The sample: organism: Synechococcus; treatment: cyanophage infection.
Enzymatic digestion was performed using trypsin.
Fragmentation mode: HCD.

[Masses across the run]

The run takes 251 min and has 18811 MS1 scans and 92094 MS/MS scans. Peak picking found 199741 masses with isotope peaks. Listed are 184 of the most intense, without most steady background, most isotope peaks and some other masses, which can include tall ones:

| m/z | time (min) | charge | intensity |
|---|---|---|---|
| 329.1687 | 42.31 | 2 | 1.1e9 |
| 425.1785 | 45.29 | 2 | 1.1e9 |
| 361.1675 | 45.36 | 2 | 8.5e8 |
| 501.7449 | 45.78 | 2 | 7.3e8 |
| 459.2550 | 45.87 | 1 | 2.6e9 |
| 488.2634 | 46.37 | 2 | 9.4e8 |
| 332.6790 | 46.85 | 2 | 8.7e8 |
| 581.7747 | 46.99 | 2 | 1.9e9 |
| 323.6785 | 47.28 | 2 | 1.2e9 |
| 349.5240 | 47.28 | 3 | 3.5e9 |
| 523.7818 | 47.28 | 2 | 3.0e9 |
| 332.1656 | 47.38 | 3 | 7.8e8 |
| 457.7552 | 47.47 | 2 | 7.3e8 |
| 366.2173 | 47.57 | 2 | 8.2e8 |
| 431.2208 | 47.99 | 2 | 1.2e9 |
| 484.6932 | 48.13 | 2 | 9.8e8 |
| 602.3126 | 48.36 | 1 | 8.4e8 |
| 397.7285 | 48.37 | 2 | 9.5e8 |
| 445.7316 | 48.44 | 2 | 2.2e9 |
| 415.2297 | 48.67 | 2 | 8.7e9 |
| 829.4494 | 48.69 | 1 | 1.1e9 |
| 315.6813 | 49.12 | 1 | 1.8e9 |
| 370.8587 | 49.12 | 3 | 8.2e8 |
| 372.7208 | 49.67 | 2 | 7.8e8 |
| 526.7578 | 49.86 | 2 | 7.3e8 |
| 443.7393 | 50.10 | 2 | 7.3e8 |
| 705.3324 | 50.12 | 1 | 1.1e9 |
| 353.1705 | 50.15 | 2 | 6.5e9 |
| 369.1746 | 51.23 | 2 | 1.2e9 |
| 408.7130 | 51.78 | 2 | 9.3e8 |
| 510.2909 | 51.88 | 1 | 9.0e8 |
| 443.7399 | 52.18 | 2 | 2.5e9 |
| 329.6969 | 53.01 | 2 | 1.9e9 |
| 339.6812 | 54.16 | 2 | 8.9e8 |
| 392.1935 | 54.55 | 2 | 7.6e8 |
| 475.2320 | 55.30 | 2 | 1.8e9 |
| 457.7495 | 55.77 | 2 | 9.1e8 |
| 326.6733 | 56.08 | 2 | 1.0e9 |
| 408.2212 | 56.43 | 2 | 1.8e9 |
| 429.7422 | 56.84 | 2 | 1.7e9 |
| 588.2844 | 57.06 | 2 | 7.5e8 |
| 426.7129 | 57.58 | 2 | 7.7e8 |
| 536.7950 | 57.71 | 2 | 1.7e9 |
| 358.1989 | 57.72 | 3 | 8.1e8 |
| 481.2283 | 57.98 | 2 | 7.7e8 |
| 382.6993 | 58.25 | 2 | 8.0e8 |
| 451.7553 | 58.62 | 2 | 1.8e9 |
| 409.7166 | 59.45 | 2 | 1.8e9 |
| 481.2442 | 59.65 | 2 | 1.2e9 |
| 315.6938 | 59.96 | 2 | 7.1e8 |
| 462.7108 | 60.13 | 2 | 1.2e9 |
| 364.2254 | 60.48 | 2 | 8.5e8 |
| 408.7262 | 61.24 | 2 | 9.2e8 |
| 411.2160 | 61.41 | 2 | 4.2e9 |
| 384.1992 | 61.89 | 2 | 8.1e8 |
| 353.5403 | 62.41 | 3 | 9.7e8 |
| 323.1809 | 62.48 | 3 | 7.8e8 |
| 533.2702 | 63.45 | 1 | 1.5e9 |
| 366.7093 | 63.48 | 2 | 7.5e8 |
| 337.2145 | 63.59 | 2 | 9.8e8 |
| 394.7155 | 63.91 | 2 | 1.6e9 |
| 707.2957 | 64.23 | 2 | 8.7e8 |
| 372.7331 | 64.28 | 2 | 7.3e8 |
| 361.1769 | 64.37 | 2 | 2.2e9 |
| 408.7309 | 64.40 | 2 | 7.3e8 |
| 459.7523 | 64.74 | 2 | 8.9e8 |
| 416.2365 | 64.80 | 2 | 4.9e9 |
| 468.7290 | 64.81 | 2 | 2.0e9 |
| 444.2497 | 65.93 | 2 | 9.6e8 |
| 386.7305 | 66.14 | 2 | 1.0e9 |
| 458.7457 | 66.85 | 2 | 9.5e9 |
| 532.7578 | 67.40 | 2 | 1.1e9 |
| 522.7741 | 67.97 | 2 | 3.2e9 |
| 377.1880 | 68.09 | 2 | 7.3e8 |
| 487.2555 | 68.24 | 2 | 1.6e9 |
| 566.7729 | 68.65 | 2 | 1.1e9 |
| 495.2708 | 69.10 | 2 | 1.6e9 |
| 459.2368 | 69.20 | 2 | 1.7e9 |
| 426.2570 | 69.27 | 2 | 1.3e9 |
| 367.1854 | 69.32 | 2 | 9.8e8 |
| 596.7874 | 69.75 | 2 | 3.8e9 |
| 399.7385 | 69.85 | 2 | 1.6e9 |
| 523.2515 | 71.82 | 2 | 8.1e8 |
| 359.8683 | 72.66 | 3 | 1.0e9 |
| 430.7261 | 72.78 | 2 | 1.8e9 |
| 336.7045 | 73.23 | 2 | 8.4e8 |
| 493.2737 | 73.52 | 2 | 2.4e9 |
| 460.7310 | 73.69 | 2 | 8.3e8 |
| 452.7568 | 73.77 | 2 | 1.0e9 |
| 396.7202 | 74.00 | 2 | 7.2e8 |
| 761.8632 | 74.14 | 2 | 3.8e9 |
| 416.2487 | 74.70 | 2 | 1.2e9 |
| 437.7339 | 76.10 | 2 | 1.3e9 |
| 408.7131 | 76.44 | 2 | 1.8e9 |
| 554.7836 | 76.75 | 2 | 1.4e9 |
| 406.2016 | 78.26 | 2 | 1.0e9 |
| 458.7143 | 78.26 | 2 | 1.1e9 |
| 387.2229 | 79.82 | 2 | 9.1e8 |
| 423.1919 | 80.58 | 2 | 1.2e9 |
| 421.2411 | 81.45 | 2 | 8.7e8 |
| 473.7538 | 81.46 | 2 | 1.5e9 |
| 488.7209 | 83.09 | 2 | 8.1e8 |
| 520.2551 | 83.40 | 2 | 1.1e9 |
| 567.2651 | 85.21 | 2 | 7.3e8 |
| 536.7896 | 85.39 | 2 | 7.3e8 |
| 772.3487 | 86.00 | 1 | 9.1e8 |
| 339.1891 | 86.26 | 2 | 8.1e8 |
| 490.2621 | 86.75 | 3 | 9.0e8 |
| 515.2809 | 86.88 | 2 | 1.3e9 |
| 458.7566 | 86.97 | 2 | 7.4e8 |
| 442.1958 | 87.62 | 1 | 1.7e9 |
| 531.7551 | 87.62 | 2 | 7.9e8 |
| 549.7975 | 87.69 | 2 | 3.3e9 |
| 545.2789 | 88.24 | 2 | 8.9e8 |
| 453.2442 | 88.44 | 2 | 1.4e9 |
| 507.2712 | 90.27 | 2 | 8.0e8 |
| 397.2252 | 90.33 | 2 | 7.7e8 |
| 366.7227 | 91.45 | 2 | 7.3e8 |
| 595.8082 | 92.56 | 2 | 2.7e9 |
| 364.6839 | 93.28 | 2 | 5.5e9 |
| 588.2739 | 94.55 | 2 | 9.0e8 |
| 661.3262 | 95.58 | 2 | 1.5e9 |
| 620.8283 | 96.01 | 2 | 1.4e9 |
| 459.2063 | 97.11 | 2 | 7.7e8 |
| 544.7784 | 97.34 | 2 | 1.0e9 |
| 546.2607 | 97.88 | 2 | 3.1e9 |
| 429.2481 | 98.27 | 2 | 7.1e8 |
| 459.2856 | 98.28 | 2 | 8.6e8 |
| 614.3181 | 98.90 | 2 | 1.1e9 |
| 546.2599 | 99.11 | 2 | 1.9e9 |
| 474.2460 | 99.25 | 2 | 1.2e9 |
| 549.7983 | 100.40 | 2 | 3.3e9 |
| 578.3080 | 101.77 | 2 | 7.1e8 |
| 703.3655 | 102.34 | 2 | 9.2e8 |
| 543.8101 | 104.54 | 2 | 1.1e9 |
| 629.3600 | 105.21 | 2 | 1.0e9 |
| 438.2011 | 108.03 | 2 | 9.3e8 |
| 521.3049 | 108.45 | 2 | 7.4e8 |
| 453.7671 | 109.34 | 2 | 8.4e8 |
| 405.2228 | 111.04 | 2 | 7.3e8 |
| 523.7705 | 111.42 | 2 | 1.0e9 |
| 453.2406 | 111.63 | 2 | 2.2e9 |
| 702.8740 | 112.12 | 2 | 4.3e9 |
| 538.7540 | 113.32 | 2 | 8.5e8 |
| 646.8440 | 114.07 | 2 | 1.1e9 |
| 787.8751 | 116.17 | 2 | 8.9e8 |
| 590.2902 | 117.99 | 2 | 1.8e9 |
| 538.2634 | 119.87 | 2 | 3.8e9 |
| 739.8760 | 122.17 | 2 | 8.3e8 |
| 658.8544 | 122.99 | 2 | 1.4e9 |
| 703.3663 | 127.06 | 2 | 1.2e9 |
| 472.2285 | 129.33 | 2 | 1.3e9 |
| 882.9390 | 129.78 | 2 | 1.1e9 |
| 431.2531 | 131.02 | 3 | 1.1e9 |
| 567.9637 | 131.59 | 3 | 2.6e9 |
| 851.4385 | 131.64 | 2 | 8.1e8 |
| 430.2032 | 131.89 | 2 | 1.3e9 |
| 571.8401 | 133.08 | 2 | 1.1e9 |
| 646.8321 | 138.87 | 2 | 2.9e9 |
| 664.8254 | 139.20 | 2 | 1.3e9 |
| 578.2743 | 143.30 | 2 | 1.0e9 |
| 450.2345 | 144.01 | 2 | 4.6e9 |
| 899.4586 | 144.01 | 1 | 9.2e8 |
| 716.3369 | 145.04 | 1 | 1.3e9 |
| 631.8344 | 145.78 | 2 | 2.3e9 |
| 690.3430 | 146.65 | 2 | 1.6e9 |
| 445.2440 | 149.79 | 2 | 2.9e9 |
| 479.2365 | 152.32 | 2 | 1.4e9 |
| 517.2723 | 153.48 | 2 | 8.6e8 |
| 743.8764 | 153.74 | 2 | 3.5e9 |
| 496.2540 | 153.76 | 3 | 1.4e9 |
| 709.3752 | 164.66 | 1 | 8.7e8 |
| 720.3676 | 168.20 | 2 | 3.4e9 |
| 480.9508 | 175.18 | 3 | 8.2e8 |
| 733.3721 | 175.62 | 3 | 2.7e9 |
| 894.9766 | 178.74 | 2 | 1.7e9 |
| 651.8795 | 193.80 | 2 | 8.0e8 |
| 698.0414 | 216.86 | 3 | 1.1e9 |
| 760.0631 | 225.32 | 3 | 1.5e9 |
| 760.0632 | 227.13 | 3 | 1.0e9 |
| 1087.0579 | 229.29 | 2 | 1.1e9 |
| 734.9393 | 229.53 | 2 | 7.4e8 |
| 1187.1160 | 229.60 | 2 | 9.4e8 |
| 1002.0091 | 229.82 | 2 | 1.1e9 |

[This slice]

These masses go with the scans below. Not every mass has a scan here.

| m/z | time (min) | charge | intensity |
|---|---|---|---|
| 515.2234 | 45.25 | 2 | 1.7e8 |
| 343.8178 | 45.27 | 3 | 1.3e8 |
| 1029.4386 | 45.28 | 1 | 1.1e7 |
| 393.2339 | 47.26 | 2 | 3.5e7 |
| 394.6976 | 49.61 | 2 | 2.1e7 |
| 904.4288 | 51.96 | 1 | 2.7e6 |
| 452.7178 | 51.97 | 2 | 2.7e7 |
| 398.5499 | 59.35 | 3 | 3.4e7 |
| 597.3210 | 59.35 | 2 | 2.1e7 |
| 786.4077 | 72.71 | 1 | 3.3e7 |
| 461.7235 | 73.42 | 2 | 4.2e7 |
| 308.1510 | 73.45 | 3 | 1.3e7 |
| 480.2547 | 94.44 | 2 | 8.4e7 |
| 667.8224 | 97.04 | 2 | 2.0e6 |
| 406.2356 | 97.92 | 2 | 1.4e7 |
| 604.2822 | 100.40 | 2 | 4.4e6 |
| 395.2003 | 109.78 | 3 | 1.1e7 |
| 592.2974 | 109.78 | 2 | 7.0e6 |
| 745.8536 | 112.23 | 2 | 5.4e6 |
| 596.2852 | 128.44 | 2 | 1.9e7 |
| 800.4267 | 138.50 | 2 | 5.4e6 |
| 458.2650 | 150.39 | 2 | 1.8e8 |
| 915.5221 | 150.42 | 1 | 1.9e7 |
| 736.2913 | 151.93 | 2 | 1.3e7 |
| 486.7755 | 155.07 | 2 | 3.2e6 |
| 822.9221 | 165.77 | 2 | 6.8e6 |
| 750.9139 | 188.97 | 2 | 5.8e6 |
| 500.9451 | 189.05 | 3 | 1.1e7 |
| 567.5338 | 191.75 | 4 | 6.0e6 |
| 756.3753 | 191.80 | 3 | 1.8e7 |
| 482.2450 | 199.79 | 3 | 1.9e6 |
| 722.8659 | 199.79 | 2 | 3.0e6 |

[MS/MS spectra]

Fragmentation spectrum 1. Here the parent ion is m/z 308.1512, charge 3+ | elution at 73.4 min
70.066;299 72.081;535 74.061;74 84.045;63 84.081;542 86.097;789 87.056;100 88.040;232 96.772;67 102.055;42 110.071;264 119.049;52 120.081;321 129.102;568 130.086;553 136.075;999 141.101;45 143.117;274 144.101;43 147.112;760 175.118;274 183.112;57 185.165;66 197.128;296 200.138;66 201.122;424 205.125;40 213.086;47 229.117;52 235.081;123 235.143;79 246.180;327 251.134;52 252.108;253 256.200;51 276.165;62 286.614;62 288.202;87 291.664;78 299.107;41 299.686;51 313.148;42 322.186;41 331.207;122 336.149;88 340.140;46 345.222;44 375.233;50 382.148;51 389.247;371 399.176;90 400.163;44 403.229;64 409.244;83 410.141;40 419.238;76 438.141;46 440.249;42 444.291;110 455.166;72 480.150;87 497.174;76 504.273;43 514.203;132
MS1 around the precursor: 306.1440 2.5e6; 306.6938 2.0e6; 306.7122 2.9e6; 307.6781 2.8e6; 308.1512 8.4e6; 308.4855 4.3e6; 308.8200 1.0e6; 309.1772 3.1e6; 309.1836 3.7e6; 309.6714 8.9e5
Fragment ions:
m/z 136.075: imm(Y)
m/z 147.112: y1
m/z 129.102: y1-H2O
m/z 130.086: y1-NH3
m/z 84.081: imm(K-NH3)
m/z 72.081: imm(V)
m/z 246.180: y2
m/z 120.081: imm(F)
m/z 110.071: imm(H)
m/z 252.108: b2
m/z 88.040: imm(D)
m/z 514.203: b4
m/z 235.081: b2-NH3
m/z 87.056: a1
m/z 399.176: b3
m/z 409.244: y3
m/z 497.174: b4-NH3
m/z 74.061: y1++
m/z 382.148: b3-NH3
m/z 400.163: int(HFD)
m/z 205.125: y3++
Candidates, best first:
1. NHFDYVK [good, 90%]

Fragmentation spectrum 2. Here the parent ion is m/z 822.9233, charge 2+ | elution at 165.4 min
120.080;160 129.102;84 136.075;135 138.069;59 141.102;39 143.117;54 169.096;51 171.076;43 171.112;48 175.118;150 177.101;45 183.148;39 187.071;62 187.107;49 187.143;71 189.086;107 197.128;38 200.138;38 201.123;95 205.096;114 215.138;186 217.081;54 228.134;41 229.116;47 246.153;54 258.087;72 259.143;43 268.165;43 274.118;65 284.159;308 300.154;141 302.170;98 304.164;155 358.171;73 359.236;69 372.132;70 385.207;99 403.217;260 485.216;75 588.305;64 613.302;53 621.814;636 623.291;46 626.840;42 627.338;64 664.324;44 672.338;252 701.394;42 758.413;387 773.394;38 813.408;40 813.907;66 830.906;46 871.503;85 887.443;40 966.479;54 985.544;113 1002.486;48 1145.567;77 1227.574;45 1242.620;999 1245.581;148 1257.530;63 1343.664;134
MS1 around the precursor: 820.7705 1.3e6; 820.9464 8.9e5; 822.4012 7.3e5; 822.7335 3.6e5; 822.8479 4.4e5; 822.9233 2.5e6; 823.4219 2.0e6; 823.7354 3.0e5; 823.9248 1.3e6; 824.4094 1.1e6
Fragment ions:
m/z 1242.620: y11
m/z 621.814: y11++
m/z 758.413: y7
m/z 284.159: b3-H2O
m/z 403.217: b4
m/z 672.338: y12++
m/z 215.138: int(TI)
m/z 175.118: y1
m/z 300.154: int(DLA)
m/z 1343.664: y12
m/z 985.544: y9
m/z 189.086: b2
m/z 385.207: b4-H2O
m/z 302.170: b3
m/z 201.123: int(DL-CO)
m/z 871.503: y8
m/z 1145.567: y10
m/z 485.216: int(PC(cam)NI)
m/z 187.143: int(TI-CO)
m/z 372.132: int(PC(cam)N)
m/z 359.236: y3
m/z 813.907: precursor-H2O++
m/z 588.305: y5
m/z 246.153: y2
m/z 143.117: int(IG-CO)
m/z 613.302: y11-NH3++
m/z 171.112: int(IG)
m/z 229.116: int(DL)
m/z 171.076: b2-H2O
m/z 701.394: y6
m/z 228.134: int(NI)
m/z 197.128: int(TI-H2O)
m/z 200.138: int(NI-CO)
Candidates, best first:
1. STITPC(cam)NIGLNDLAR [firm, 99%]

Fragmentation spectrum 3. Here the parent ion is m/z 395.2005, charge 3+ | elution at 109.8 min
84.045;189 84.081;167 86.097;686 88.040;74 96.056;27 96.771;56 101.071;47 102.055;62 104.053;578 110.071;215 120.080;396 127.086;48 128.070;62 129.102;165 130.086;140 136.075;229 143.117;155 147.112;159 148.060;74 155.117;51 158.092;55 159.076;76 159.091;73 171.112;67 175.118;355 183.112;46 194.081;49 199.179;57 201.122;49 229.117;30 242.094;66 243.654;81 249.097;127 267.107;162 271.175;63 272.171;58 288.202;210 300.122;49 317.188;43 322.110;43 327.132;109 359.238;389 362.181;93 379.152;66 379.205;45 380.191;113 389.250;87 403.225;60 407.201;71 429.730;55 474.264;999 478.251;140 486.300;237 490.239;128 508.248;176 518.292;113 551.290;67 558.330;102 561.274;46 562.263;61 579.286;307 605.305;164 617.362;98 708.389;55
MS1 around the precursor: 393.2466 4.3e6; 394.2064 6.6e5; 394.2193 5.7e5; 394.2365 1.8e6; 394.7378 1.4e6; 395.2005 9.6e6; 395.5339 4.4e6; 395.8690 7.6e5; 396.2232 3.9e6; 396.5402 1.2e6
Fragment ions:
m/z 474.264: y4
m/z 86.097: imm(L/I)
m/z 104.053: imm(M)
m/z 359.238: y3
m/z 175.118: y1
m/z 579.286: b5
m/z 110.071: imm(H)
m/z 288.202: y2
m/z 84.045: imm(E-H2O)
m/z 508.248: b4
m/z 605.305: y5
m/z 267.107: b2
m/z 490.239: b4-H2O
m/z 249.097: b2-H2O
m/z 380.191: b3
m/z 362.181: b3-H2O
m/z 88.040: imm(D)
m/z 551.290: a5
m/z 271.175: y2-NH3
m/z 102.055: a1
m/z 562.263: b5-NH3
m/z 158.092: y1-NH3
m/z 101.071: imm(Q)
m/z 561.274: b5-H2O
m/z 379.205: int(HLQ)
Candidates, best first:
1. EHLQAMDALR [firm, 99%]

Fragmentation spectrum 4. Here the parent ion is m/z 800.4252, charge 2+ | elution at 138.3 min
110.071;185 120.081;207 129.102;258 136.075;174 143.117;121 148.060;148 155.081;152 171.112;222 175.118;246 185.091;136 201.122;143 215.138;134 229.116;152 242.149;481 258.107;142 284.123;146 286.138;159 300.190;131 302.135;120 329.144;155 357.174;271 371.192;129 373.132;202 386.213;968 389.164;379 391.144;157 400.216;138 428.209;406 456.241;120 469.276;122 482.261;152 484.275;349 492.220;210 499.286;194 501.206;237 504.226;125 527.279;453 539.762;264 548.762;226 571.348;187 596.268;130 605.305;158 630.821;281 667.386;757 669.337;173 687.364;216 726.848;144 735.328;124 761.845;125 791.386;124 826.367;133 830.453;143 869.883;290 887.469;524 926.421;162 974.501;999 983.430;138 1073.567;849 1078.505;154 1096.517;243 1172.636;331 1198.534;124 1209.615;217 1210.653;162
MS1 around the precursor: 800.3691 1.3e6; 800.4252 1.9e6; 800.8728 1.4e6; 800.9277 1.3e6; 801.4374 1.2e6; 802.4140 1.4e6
Fragment ions:
m/z 974.501: y9
m/z 386.213: y3
m/z 1073.567: y10
m/z 667.386: y6
m/z 887.469: y8
m/z 242.149: b3
m/z 527.279: b6
m/z 428.209: b5
m/z 1172.636: y11
m/z 357.174: int(AGEV)
m/z 175.118: y1
m/z 171.112: b2
m/z 499.286: a6
m/z 136.075: imm(Y)
m/z 286.138: int(GEV)
m/z 329.144: int(AAGE)
m/z 229.116: int(EV)
m/z 201.122: int(EV-CO)
m/z 830.453: y7
m/z 258.107: int(AGE)
m/z 400.216: a5
m/z 143.117: a2
Candidates, best first:
1. VAAGEVVSGYPAIPNR [firm, 99%]

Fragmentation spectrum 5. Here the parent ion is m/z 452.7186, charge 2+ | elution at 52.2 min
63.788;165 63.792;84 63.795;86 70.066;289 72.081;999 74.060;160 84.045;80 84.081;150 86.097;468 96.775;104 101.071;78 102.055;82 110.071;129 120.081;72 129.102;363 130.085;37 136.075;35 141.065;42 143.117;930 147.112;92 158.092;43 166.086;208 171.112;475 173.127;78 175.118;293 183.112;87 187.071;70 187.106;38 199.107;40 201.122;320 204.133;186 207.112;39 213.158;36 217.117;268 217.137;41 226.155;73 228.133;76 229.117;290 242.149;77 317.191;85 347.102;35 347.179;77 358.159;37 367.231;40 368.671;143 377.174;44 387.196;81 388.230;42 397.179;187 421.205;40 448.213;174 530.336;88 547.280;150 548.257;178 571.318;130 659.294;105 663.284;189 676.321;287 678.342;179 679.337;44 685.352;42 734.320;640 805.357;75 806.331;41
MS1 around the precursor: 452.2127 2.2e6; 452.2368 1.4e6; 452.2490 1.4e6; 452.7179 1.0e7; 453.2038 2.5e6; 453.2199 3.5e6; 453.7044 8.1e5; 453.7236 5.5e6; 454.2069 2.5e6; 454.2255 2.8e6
Fragment ions:
m/z 72.081: imm(V)
m/z 143.117: a2
m/z 734.320: y7
m/z 171.112: b2
m/z 175.118: y1
m/z 663.284: y6
m/z 548.257: y5
m/z 317.191: y3
m/z 242.149: b3
m/z 158.092: y1-NH3
m/z 388.230: y4
m/z 347.102: int(ADC(cam))
Candidates, best first:
1. AVADC(cam)AAAR [firm, 99%]

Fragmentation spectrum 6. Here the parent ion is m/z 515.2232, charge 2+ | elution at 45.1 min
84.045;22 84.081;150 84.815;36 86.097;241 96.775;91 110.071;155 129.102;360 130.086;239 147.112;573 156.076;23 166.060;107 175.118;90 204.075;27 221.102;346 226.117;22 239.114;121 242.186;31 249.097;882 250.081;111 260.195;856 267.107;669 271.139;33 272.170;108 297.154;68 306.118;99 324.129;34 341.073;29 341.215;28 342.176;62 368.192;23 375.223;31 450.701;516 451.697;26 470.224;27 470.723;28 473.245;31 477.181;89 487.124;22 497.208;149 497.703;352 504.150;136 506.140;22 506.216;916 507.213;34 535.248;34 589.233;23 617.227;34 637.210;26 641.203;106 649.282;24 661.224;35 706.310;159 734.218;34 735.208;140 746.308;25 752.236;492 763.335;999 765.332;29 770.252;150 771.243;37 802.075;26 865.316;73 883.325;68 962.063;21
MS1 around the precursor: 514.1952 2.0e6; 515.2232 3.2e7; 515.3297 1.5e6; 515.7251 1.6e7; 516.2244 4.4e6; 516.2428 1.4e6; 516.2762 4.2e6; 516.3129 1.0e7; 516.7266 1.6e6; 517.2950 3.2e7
Fragment ions:
m/z 763.335: y7
m/z 506.216: precursor-H2O++
m/z 249.097: b2-H2O
m/z 260.195: y2
m/z 267.107: b2
m/z 147.112: y1
m/z 450.701: y8++
m/z 752.236: b7-H2O
m/z 129.102: y1-H2O
m/z 86.097: imm(L/I)
m/z 130.086: y1-NH3
m/z 706.310: y6
m/z 110.071: imm(H)
m/z 84.081: imm(K-NH3)
m/z 770.252: b7
m/z 239.114: a2
m/z 306.118: b3-H2O
m/z 477.181: b5-H2O
m/z 865.316: b8-H2O
m/z 883.325: b8
m/z 535.248: y4
m/z 324.129: b3
m/z 242.186: y2-H2O
m/z 375.223: y3
m/z 637.210: b6-H2O
m/z 746.308: y7-NH3
m/z 84.045: imm(E-H2O)
Candidates, best first:
1. EHGGNC(cam)DIK [firm, 99%]

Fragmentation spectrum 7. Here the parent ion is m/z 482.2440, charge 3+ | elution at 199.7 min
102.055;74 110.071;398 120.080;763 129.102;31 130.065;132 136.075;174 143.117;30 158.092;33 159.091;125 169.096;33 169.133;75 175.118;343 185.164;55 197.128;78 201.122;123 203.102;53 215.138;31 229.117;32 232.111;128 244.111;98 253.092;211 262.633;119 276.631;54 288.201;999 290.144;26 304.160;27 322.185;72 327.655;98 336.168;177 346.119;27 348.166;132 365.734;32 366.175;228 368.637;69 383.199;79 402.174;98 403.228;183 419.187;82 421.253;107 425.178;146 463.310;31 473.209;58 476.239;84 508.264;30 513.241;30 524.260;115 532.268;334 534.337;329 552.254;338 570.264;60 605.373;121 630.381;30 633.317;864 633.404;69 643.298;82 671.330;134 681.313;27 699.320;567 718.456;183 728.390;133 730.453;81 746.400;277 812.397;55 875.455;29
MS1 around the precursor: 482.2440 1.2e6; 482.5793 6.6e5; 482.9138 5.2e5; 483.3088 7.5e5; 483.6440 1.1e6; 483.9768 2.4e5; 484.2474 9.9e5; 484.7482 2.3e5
Fragment ions:
m/z 288.201: y2
m/z 633.317: y5
m/z 120.080: imm(F)
m/z 699.320: b5
m/z 110.071: imm(H)
m/z 175.118: y1
m/z 552.254: b4
m/z 532.268: y4
m/z 746.400: y6
m/z 366.175: b3
m/z 253.092: b2
m/z 403.228: y3
m/z 671.330: a5
m/z 728.390: y6-H2O
m/z 348.166: b3-H2O
m/z 159.091: imm(W)
m/z 201.122: int(DL-CO)
m/z 524.260: a4
m/z 476.239: precursor-H2O+++
m/z 197.128: int(LT-H2O)
m/z 102.055: imm(E)
m/z 812.397: b6
m/z 276.631: b4++
m/z 158.092: y1-NH3
m/z 229.117: int(DL)
m/z 215.138: int(LT)
m/z 875.455: y7-H2O
m/z 681.313: b5-H2O
m/z 346.119: int(TED)
Candidates, best first:
1. HDLWFLTEDIR [firm, 99%]

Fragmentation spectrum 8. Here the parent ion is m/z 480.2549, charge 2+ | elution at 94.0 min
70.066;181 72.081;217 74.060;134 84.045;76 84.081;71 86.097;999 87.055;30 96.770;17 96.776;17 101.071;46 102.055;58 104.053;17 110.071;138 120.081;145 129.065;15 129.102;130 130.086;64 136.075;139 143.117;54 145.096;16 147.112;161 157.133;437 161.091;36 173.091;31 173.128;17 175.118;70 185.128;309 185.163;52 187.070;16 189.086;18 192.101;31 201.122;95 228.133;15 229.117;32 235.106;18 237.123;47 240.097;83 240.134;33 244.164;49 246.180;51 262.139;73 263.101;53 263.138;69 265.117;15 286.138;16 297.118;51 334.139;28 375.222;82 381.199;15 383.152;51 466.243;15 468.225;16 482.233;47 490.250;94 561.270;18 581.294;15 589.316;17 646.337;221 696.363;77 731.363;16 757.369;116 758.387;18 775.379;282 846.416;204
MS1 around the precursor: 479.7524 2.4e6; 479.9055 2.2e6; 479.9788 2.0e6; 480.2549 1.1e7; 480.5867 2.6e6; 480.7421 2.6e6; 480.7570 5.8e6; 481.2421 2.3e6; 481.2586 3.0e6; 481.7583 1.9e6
Fragment ions:
m/z 86.097: imm(L/I)
m/z 157.133: a2
m/z 185.128: b2
m/z 775.379: y7
m/z 646.337: y6
m/z 72.081: imm(V)
m/z 846.416: y8
m/z 147.112: y1
m/z 129.102: y1-H2O
m/z 757.369: y7-H2O
m/z 201.122: int(DL-CO)
m/z 490.250: y4
m/z 375.222: y3
m/z 84.045: imm(E-H2O)
m/z 262.139: y2
m/z 84.081: imm(K-NH3)
m/z 130.086: y1-NH3
m/z 102.055: imm(E)
m/z 229.117: int(DL)
m/z 589.316: y5
m/z 187.070: int(EG)
m/z 286.138: int(EGV)
Candidates, best first:
1. LAEGVDLDK [firm, 99%]

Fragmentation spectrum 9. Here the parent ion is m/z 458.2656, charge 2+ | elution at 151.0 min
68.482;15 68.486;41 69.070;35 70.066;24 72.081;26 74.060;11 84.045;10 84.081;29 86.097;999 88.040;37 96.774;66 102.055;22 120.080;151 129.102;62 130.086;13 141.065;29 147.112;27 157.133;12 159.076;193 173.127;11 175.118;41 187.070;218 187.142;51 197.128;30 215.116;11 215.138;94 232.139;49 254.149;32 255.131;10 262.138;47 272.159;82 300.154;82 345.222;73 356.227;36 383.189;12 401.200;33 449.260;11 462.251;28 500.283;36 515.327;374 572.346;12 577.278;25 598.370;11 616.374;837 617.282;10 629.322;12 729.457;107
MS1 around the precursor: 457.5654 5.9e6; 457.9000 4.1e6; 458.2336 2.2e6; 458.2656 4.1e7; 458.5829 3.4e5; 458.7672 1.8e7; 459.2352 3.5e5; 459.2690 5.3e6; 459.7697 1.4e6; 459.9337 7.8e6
Fragment ions:
m/z 86.097: imm(L/I)
m/z 616.374: y6
m/z 515.327: y5
m/z 187.070: b2
m/z 159.076: a2
m/z 729.457: y7
m/z 215.138: int(IT)
m/z 300.154: b3
m/z 272.159: a3
m/z 345.222: y3
m/z 187.142: int(IT-CO)
m/z 232.139: y2
m/z 175.118: y1
m/z 88.040: a1
m/z 356.227: y7-H2O++
m/z 401.200: b4
m/z 197.128: int(IT-H2O)
m/z 383.189: b4-H2O
m/z 598.370: y6-H2O
m/z 449.260: precursor-H2O++
m/z 74.060: imm(T)
Candidates, best first:
1. DAITGLIGR [firm, 99%]

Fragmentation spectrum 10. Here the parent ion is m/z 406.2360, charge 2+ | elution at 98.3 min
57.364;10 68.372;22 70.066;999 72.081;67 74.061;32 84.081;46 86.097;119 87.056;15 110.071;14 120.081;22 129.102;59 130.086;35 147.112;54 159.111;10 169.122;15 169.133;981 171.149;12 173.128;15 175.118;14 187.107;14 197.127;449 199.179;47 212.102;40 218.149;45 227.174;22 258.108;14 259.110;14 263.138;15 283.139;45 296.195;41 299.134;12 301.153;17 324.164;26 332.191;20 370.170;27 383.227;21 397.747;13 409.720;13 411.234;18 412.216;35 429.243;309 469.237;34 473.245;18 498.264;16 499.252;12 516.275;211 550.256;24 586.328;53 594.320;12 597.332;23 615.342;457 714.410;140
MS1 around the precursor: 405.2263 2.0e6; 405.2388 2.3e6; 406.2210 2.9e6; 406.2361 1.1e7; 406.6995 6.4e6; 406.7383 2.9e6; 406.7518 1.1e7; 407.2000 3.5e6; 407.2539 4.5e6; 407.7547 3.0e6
Fragment ions:
m/z 70.066: imm(P)
m/z 169.133: a2
m/z 615.342: y6
m/z 197.127: b2
m/z 429.243: y4
m/z 516.275: y5
m/z 714.410: y7
m/z 72.081: imm(V)
m/z 129.102: y1-H2O
m/z 147.112: y1
m/z 84.081: imm(K-NH3)
m/z 283.139: int(PNA)
m/z 218.149: y2
m/z 296.195: b3
m/z 212.102: int(PN)
m/z 130.086: y1-NH3
m/z 412.216: y4-NH3
m/z 370.170: int(SPNA)
m/z 597.332: y6-H2O
m/z 383.227: b4
m/z 332.191: y3
m/z 411.234: y4-H2O
m/z 498.264: y5-H2O
m/z 87.056: imm(N)
m/z 187.107: int(VS)
m/z 299.134: int(SPN)
m/z 499.252: y5-NH3
m/z 594.320: b6
m/z 159.111: int(VS-CO)
Candidates, best first:
1. PVVSPNAK [firm, 99%]

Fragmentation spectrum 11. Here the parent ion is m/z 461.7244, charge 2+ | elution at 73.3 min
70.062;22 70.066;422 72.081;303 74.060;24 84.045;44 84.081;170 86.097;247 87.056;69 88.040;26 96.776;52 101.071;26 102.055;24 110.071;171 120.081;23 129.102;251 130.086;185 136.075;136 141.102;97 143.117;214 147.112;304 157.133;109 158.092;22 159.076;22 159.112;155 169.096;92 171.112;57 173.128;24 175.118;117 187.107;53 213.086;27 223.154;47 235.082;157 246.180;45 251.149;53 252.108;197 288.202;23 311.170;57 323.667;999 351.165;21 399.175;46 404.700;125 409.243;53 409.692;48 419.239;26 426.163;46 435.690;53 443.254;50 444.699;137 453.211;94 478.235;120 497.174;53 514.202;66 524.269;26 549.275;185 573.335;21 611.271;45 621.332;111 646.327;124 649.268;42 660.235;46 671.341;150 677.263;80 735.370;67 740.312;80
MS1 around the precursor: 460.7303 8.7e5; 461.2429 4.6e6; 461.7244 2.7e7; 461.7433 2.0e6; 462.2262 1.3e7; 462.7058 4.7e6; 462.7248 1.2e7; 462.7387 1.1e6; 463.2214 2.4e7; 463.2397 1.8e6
Same neutral mass as scan 1, in a different charge state and at about the same time. Shared peaks include that scan's b2, b3, b4, y1, y2 and y3.
Fragment ions:
m/z 147.112: y1
m/z 72.081: imm(V)
m/z 129.102: y1-H2O
m/z 252.108: b2
m/z 130.086: y1-NH3
m/z 110.071: imm(H)
m/z 84.081: imm(K-NH3)
m/z 235.082: b2-NH3
m/z 671.341: y5
m/z 136.075: imm(Y)
m/z 404.700: y6++
m/z 453.211: precursor-NH3++
m/z 677.263: b5
m/z 87.056: a1
m/z 514.202: b4
m/z 409.243: y3
m/z 497.174: b4-NH3
m/z 399.175: b3
m/z 660.235: b5-NH3
m/z 426.163: int(FDY)
m/z 246.180: y2
m/z 649.268: a5
m/z 524.269: y4
m/z 88.040: imm(D)
m/z 120.081: imm(F)
Candidates, best first:
1. NHFDYVK [firm, 99%]

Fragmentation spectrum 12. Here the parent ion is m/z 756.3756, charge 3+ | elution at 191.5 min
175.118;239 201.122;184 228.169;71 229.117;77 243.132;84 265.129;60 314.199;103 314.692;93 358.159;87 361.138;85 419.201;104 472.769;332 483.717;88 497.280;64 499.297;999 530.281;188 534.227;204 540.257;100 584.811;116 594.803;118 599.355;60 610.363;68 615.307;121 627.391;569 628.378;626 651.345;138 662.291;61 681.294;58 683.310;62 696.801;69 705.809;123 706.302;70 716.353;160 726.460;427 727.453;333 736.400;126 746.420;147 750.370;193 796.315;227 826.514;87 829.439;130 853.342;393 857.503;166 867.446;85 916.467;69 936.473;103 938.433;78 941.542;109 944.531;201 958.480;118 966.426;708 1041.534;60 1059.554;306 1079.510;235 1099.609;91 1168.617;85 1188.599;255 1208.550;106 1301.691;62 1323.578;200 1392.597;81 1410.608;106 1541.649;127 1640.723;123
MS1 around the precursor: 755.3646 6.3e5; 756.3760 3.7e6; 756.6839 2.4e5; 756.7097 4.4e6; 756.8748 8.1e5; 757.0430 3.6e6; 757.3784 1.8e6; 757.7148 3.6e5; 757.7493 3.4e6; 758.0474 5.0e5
Fragment ions:
m/z 499.297: y4
m/z 966.426: b8
m/z 627.391: y5
m/z 853.342: b7
m/z 1188.599: y10
m/z 175.118: y1
m/z 1079.510: b9
m/z 796.315: b6
m/z 534.227: b4
m/z 750.370: precursor-H2O+++
m/z 201.122: int(LD-CO)
m/z 651.345: y11++
m/z 736.400: y13++
m/z 1640.723: b14
m/z 594.803: y10++
m/z 419.201: b3
m/z 314.199: y5++
m/z 540.257: b9++
m/z 483.717: b8++
m/z 867.446: y15++
m/z 938.433: a8
m/z 229.117: int(LD)
m/z 610.363: y5-NH3
m/z 1301.691: y11
m/z 681.294: b5
Candidates, best first:
1. RFDDFDGLLDDSMIKPVQR [firm, 99%]

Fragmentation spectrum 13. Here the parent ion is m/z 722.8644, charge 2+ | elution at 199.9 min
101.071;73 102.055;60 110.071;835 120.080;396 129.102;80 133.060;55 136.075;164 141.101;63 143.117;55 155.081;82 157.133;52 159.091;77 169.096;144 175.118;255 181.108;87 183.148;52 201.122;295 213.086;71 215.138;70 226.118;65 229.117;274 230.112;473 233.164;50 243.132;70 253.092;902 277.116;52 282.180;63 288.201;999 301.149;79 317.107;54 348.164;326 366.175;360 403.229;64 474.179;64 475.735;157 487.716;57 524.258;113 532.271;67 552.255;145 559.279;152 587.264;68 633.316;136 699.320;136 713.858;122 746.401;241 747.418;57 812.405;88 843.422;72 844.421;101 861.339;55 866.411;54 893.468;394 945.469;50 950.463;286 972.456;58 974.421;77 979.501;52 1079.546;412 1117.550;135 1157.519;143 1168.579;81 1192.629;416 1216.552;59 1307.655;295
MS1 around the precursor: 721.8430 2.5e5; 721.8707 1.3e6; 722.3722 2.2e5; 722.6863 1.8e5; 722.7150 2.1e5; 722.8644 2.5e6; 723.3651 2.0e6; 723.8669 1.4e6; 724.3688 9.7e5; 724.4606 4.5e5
Same neutral mass as scan 7, at another charge and at about the same time. Recurring here: scan 7's b5, b6, y1, y2, y3, y4, y5 and y6.
Fragment ions:
m/z 288.201: y2
m/z 253.092: b2
m/z 110.071: imm(H)
m/z 1192.629: y9
m/z 1079.546: y8
m/z 120.080: imm(F)
m/z 893.468: y7
m/z 366.175: b3
m/z 348.164: b3-H2O
m/z 201.122: int(DL-CO)
m/z 1307.655: y10
m/z 229.117: int(DL)
m/z 175.118: y1
m/z 746.401: y6
m/z 552.255: b4
m/z 1157.519: b9
m/z 633.316: y5
m/z 699.320: b5
m/z 713.858: precursor-H2O++
m/z 524.258: a4
m/z 812.405: b6
m/z 159.091: imm(W)
m/z 215.138: int(LT)
m/z 532.271: y4
m/z 403.229: y3
m/z 102.055: imm(E)
Candidates, best first:
1. HDLWFLTEDIR [firm, 99%]

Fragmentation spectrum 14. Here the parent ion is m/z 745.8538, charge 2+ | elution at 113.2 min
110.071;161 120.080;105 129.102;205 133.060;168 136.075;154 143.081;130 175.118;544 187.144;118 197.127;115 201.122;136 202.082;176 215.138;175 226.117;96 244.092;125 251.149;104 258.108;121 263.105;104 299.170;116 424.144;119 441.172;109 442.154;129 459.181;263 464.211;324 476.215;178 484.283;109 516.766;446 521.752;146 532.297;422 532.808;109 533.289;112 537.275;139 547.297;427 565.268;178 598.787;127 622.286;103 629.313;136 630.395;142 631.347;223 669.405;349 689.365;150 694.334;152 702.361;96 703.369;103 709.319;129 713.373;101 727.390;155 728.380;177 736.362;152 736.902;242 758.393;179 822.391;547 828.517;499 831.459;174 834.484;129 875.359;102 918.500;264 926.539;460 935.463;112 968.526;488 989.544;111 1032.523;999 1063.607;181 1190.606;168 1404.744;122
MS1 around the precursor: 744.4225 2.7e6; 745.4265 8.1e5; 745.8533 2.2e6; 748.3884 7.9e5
Fragment ions: nothing assigned
Candidates, best first: none found

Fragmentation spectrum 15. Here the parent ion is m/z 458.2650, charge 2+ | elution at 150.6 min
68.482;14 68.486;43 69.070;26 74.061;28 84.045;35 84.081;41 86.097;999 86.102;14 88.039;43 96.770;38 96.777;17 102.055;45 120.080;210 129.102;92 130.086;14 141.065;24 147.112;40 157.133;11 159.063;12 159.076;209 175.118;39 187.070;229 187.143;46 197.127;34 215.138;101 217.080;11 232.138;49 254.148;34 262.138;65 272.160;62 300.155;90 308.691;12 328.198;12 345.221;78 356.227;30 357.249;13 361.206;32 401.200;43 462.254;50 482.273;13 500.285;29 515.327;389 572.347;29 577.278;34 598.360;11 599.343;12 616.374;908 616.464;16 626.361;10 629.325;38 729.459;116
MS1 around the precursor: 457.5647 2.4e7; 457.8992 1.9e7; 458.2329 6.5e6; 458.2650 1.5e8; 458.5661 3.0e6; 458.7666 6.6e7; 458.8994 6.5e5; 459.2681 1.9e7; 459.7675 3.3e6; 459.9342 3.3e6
The same precursor as scan 9 and at about the same time. Recurring here: that scan's b3, b4, y1, y2, y3, y5, y6 and y7.
Fragment ions:
m/z 86.097: imm(L/I)
m/z 616.374: y6
m/z 515.327: y5
m/z 187.070: b2
m/z 159.076: a2
m/z 729.459: y7
m/z 215.138: int(IT)
m/z 300.155: b3
m/z 345.221: y3
m/z 272.160: a3
m/z 232.138: y2
m/z 187.143: int(IT-CO)
m/z 88.039: a1
m/z 401.200: b4
m/z 175.118: y1
m/z 197.127: int(IT-H2O)
m/z 356.227: y7-H2O++
m/z 74.061: imm(T)
m/z 328.198: y3-NH3
m/z 308.691: y6++
m/z 599.343: y6-NH3
m/z 598.360: y6-H2O
Candidates, best first:
1. DAITGLIGR [firm, 98%]

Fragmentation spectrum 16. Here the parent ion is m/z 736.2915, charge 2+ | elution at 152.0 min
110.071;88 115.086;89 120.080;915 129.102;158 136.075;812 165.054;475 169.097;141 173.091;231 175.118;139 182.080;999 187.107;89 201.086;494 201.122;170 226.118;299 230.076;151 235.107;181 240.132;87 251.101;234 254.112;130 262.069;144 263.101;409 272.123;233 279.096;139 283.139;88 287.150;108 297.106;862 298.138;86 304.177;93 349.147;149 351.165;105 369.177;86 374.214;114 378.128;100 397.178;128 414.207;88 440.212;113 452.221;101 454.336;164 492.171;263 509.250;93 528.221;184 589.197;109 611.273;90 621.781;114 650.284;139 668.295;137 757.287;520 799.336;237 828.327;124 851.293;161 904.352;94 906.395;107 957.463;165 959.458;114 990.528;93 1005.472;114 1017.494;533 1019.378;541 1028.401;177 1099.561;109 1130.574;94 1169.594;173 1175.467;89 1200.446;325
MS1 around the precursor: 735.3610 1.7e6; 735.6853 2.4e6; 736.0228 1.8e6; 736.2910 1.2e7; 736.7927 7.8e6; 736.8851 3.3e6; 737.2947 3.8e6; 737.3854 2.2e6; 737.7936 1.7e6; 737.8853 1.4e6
Fragment ions:
m/z 182.080: y1
m/z 120.080: imm(F)
m/z 297.106: y2
m/z 136.075: imm(Y)
m/z 201.086: b2
m/z 263.101: int(DF)
m/z 1200.446: y13
m/z 226.118: int(PAG)
m/z 799.336: b10
m/z 272.123: b3
m/z 173.091: a2
m/z 235.107: int(DF-CO)
m/z 1028.401: b13
m/z 230.076: int(GGD)
m/z 169.097: int(AP)
m/z 279.096: y2-H2O
m/z 254.112: b3-H2O
m/z 440.212: b5
m/z 351.165: b4-H2O
m/z 378.128: int(DFD)
m/z 611.273: b8
m/z 1175.467: b14
m/z 283.139: int(PAGG)
m/z 240.132: int(AAP)
m/z 369.177: b4
Candidates, best first:
1. EAAPAGGGMGGGDFDY [good, 95%]

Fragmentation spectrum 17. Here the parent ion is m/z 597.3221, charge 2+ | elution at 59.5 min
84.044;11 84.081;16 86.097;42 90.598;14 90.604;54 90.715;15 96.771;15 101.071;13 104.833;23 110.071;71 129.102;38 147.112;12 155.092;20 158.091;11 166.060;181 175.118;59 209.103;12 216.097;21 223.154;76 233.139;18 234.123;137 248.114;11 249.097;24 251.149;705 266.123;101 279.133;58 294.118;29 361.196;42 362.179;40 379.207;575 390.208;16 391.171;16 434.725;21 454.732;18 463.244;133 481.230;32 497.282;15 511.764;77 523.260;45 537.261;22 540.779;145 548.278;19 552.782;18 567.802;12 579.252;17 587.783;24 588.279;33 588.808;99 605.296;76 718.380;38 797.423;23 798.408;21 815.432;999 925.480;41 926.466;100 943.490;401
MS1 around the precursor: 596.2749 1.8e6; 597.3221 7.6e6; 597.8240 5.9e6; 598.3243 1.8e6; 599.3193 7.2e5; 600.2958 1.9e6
Fragment ions:
m/z 815.432: y8
m/z 251.149: b2
m/z 379.207: b3
m/z 943.490: y9
m/z 540.779: y10++
m/z 463.244: y9-H2O++
m/z 266.123: int(HQ)
m/z 926.466: y9-NH3
m/z 588.808: precursor-NH3++
m/z 223.154: a2
m/z 605.296: y6
m/z 110.071: imm(H)
m/z 175.118: y1
m/z 361.196: b3-H2O
m/z 86.097: imm(L/I)
m/z 925.480: y9-H2O
m/z 362.179: b3-NH3
m/z 718.380: y7
m/z 797.423: y8-H2O
m/z 798.408: y8-NH3
m/z 216.097: int(SQ)
m/z 548.278: y5
m/z 233.139: b2-H2O
m/z 390.208: y3
m/z 101.071: imm(Q)
m/z 84.044: imm(Q-NH3)
m/z 158.091: y1-NH3
Candidates, best first:
1. IHQPLGGTSQR [firm, 99%]

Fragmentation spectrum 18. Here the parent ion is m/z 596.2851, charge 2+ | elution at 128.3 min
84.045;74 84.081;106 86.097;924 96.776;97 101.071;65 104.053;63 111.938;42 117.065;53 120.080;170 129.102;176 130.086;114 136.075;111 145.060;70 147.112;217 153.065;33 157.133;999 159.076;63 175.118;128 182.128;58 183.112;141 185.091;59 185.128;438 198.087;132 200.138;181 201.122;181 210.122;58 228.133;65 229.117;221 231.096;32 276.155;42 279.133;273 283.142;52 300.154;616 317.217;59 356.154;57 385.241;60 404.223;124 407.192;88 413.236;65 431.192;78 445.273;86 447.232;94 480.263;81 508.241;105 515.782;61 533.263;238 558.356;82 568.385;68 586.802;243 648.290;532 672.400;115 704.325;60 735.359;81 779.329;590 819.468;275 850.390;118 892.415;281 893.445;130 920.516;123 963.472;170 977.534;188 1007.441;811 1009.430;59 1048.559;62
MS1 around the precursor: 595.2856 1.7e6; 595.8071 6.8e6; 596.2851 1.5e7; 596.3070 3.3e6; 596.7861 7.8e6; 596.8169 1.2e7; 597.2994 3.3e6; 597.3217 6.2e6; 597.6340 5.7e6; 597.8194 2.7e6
Fragment ions:
m/z 157.133: a2
m/z 86.097: imm(L/I)
m/z 1007.441: y9
m/z 300.154: b3
m/z 779.329: y7
m/z 648.290: y6
m/z 185.128: b2
m/z 892.415: y8
m/z 533.263: y5
m/z 229.117: int(ID)
m/z 201.122: int(ID-CO)
m/z 175.118: y1
m/z 404.223: y4
m/z 84.045: imm(E-H2O)
m/z 413.236: b4
m/z 104.053: imm(M)
m/z 159.076: int(SA)
m/z 385.241: a4
Candidates, best first:
1. AIDLMDESAAR [firm, 99%]

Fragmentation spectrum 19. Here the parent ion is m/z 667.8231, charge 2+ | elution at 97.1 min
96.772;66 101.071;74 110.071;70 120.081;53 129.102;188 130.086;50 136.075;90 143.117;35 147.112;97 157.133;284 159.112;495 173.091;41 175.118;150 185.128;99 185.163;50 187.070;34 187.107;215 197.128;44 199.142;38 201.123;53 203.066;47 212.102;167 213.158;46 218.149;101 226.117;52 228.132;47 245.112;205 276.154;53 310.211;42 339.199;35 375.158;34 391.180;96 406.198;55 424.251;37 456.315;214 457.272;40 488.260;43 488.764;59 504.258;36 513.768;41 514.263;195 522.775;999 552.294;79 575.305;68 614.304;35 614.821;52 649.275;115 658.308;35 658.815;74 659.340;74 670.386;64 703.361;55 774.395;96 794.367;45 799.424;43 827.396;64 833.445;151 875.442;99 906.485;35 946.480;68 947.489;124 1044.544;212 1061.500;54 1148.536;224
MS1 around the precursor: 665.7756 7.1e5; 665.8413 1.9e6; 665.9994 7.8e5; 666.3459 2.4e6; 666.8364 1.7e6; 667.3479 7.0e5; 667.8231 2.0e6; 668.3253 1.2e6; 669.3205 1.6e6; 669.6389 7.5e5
Fragment ions:
m/z 159.112: a2
m/z 1148.536: y11
m/z 187.107: b2
m/z 875.442: y8
m/z 774.395: y7
m/z 391.180: y3
m/z 101.071: imm(Q)
m/z 658.815: precursor-H2O++
m/z 946.480: y9
m/z 575.305: y5
m/z 703.361: y6
m/z 1061.500: y10
m/z 276.154: y2
Candidates, best first:
1. SVSDATAQAIDKE [firm, 99%]

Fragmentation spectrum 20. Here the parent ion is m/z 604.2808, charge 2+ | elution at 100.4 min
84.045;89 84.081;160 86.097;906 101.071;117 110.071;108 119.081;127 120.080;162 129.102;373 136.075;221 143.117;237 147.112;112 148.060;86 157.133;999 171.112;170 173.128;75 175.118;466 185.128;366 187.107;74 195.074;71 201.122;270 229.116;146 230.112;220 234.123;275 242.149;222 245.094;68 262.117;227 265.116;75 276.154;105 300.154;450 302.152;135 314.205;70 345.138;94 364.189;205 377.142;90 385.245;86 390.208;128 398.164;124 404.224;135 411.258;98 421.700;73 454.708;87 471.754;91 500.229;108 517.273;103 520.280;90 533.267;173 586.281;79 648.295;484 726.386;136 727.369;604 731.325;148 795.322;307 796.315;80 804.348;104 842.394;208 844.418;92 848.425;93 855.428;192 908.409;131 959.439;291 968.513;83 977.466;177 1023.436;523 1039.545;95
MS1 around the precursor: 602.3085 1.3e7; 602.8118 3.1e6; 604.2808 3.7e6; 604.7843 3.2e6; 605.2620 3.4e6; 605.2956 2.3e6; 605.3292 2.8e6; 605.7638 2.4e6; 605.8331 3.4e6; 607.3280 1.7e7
Compared with scan 18, the neutral mass is about 15.99 Da heavier. Shared peaks include that scan's b2, b3, y1, y4, y5 and y6. Moved by the same mass: scan 18's y7 to 795.322, y8 to 908.409, y9 to 1023.436.
Fragment ions:
m/z 157.133: a2
m/z 86.097: imm(L/I)
m/z 1023.436: y9
m/z 648.295: y6
m/z 175.118: y1
m/z 300.154: b3
m/z 185.128: b2
m/z 795.322: y7
m/z 959.439: y9-CH4SO
m/z 201.122: int(ID-CO)
m/z 230.112: int(SAA)
m/z 533.267: y5
m/z 731.325: y7-CH4SO
m/z 229.116: int(ID)
m/z 404.224: y4
m/z 908.409: y8
m/z 398.164: y7++
m/z 804.348: b7
m/z 844.418: y8-CH4SO
m/z 84.045: imm(E-H2O)
m/z 454.708: y8++
Candidates, best first:
1. AIDLM(ox)DESAAR [firm, 99%]

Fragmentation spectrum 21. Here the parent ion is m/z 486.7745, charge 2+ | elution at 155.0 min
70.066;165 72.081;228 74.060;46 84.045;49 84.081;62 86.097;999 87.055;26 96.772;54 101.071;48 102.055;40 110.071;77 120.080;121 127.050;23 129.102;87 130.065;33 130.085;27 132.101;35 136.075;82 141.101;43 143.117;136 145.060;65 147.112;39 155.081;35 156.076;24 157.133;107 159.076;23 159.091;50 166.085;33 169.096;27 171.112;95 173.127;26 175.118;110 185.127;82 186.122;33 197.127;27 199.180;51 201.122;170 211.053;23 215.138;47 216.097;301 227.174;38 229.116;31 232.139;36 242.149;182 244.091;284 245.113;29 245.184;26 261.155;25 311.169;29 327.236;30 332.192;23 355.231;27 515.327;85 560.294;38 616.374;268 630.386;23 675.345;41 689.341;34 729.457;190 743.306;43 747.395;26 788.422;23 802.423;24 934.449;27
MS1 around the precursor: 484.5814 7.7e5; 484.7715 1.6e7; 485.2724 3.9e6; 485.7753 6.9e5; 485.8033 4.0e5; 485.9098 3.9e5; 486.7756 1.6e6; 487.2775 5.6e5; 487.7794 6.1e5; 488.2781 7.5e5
Relative to scan 9, this peptide measures about 57.02 Da heavier. Shared peaks include scan 9's y1, y2, y5, y6 and y7. Moved by the same mass: scan 9's b2 to 244.091.
Fragment ions:
m/z 86.097: imm(L/I)
m/z 216.097: a2
m/z 244.091: b2
m/z 616.374: y6
m/z 729.457: y7
m/z 143.117: int(GL-CO)
m/z 175.118: y1
m/z 157.133: int(AI-CO)
m/z 171.112: int(GL)
m/z 515.327: y5
m/z 185.127: int(AI)
m/z 145.060: a1
m/z 199.180: int(LI-CO)
m/z 215.138: int(IT)
m/z 74.060: imm(T)
m/z 227.174: int(LI)
m/z 232.139: y2
m/z 197.127: int(IT-H2O)
m/z 159.076: int(TG)
Candidates, best first:
1. (cam)-DAITGLIGR [tentative, 60%]

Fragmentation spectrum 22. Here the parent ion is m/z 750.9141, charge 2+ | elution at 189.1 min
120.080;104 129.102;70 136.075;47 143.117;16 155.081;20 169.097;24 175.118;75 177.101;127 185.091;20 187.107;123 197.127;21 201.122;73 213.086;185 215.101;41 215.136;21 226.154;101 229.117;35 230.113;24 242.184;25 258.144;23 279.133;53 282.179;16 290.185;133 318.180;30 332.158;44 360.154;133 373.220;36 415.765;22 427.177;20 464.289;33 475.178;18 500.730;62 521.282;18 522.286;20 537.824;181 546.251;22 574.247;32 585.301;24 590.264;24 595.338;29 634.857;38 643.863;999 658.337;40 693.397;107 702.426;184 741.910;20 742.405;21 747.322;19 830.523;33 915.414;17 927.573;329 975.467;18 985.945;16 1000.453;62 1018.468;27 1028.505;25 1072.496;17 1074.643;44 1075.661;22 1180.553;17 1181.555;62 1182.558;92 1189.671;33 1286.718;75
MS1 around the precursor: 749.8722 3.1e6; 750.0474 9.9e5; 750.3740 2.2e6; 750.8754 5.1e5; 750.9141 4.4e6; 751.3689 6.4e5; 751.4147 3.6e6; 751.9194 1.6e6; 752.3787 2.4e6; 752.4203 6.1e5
Fragment ions:
m/z 643.863: y11++
m/z 927.573: y8
m/z 213.086: int(PD)
m/z 702.426: y6
m/z 537.824: y9++
m/z 360.154: int(PDF)
m/z 187.107: a2
m/z 693.397: y12++
m/z 120.080: imm(F)
m/z 226.154: int(PK)
m/z 1286.718: y11
m/z 175.118: y1
m/z 1074.643: y9
m/z 215.101: b2
m/z 634.857: y11-H2O++
m/z 373.220: int(FPK)
m/z 464.289: y8++
m/z 830.523: y7
m/z 1189.671: y10
m/z 574.247: b5
m/z 595.338: y10++
m/z 585.301: int(PDFPK)
m/z 546.251: a5
m/z 415.765: y7++
m/z 742.405: precursor-H2O++ M+1
m/z 197.127: int(VP)
m/z 155.081: int(PG)
m/z 741.910: precursor-H2O++
m/z 427.177: b4
m/z 185.091: int(PD-CO)
Candidates, best first:
1. DVPDFPKPGILFR [firm, 99%]

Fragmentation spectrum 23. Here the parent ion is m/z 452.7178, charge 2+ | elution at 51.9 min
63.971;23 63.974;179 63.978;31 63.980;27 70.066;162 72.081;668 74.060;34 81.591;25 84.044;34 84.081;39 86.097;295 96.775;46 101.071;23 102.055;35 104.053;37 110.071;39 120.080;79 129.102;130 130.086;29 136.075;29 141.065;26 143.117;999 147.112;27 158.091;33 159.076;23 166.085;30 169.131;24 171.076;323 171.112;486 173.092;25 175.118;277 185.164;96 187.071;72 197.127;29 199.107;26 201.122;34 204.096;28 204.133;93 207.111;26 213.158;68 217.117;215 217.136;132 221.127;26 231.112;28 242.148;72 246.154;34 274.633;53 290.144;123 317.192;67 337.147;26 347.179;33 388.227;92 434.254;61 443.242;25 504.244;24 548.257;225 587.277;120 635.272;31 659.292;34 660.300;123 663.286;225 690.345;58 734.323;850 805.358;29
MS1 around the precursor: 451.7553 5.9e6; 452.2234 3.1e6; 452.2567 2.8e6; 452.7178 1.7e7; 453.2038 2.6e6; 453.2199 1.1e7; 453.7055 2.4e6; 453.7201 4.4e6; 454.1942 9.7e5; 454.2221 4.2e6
The same precursor as scan 5 and at about the same time. Recurring here: that scan's b2, b3, y1, y3, y4, y5, y6 and y7.
Fragment ions:
m/z 143.117: a2
m/z 734.323: y7
m/z 72.081: imm(V)
m/z 171.112: b2
m/z 175.118: y1
m/z 663.286: y6
m/z 548.257: y5
m/z 388.227: y4
m/z 242.148: b3
m/z 187.071: int(AD)
m/z 317.192: y3
m/z 274.633: y5++
m/z 246.154: y2
m/z 158.091: y1-NH3
m/z 159.076: int(AD-CO)
Candidates, best first:
1. AVADC(cam)AAAR [firm, 99%]

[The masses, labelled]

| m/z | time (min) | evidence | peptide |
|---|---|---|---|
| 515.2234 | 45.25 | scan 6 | EHGGNC(cam)DIK |
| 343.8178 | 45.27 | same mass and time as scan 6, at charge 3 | EHGGNC(cam)DIK |
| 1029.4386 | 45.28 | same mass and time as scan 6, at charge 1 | EHGGNC(cam)DIK |
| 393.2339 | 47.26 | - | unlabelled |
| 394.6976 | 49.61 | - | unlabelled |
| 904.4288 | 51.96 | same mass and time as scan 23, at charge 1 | AVADC(cam)AAAR |
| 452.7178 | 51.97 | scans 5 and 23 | AVADC(cam)AAAR |
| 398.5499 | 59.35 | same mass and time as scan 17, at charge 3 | IHQPLGGTSQR |
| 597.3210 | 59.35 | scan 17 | IHQPLGGTSQR |
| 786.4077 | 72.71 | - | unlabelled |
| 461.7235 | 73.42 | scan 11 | NHFDYVK |
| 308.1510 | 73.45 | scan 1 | NHFDYVK |
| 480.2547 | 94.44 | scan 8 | LAEGVDLDK |
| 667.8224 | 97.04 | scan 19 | SVSDATAQAIDKE |
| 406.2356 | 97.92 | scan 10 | PVVSPNAK |
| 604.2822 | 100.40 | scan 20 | AIDLM(ox)DESAAR |
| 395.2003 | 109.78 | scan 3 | EHLQAMDALR |
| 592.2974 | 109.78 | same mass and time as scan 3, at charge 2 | EHLQAMDALR |
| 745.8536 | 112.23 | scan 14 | unlabelled |
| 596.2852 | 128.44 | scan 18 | AIDLMDESAAR |
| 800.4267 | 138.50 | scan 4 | VAAGEVVSGYPAIPNR |
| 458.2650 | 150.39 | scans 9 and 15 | DAITGLIGR |
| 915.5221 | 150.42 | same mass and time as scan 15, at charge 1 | DAITGLIGR |
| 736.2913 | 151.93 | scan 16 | EAAPAGGGMGGGDFDY |
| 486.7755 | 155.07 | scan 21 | (cam)-DAITGLIGR (uncertain) |
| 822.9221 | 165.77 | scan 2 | STITPC(cam)NIGLNDLAR |
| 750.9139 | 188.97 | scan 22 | DVPDFPKPGILFR |
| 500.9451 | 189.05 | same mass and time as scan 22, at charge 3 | DVPDFPKPGILFR |
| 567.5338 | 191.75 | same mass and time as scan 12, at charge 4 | RFDDFDGLLDDSMIKPVQR |
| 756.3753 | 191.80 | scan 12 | RFDDFDGLLDDSMIKPVQR |
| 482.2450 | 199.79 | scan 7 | HDLWFLTEDIR |
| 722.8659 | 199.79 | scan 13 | HDLWFLTEDIR |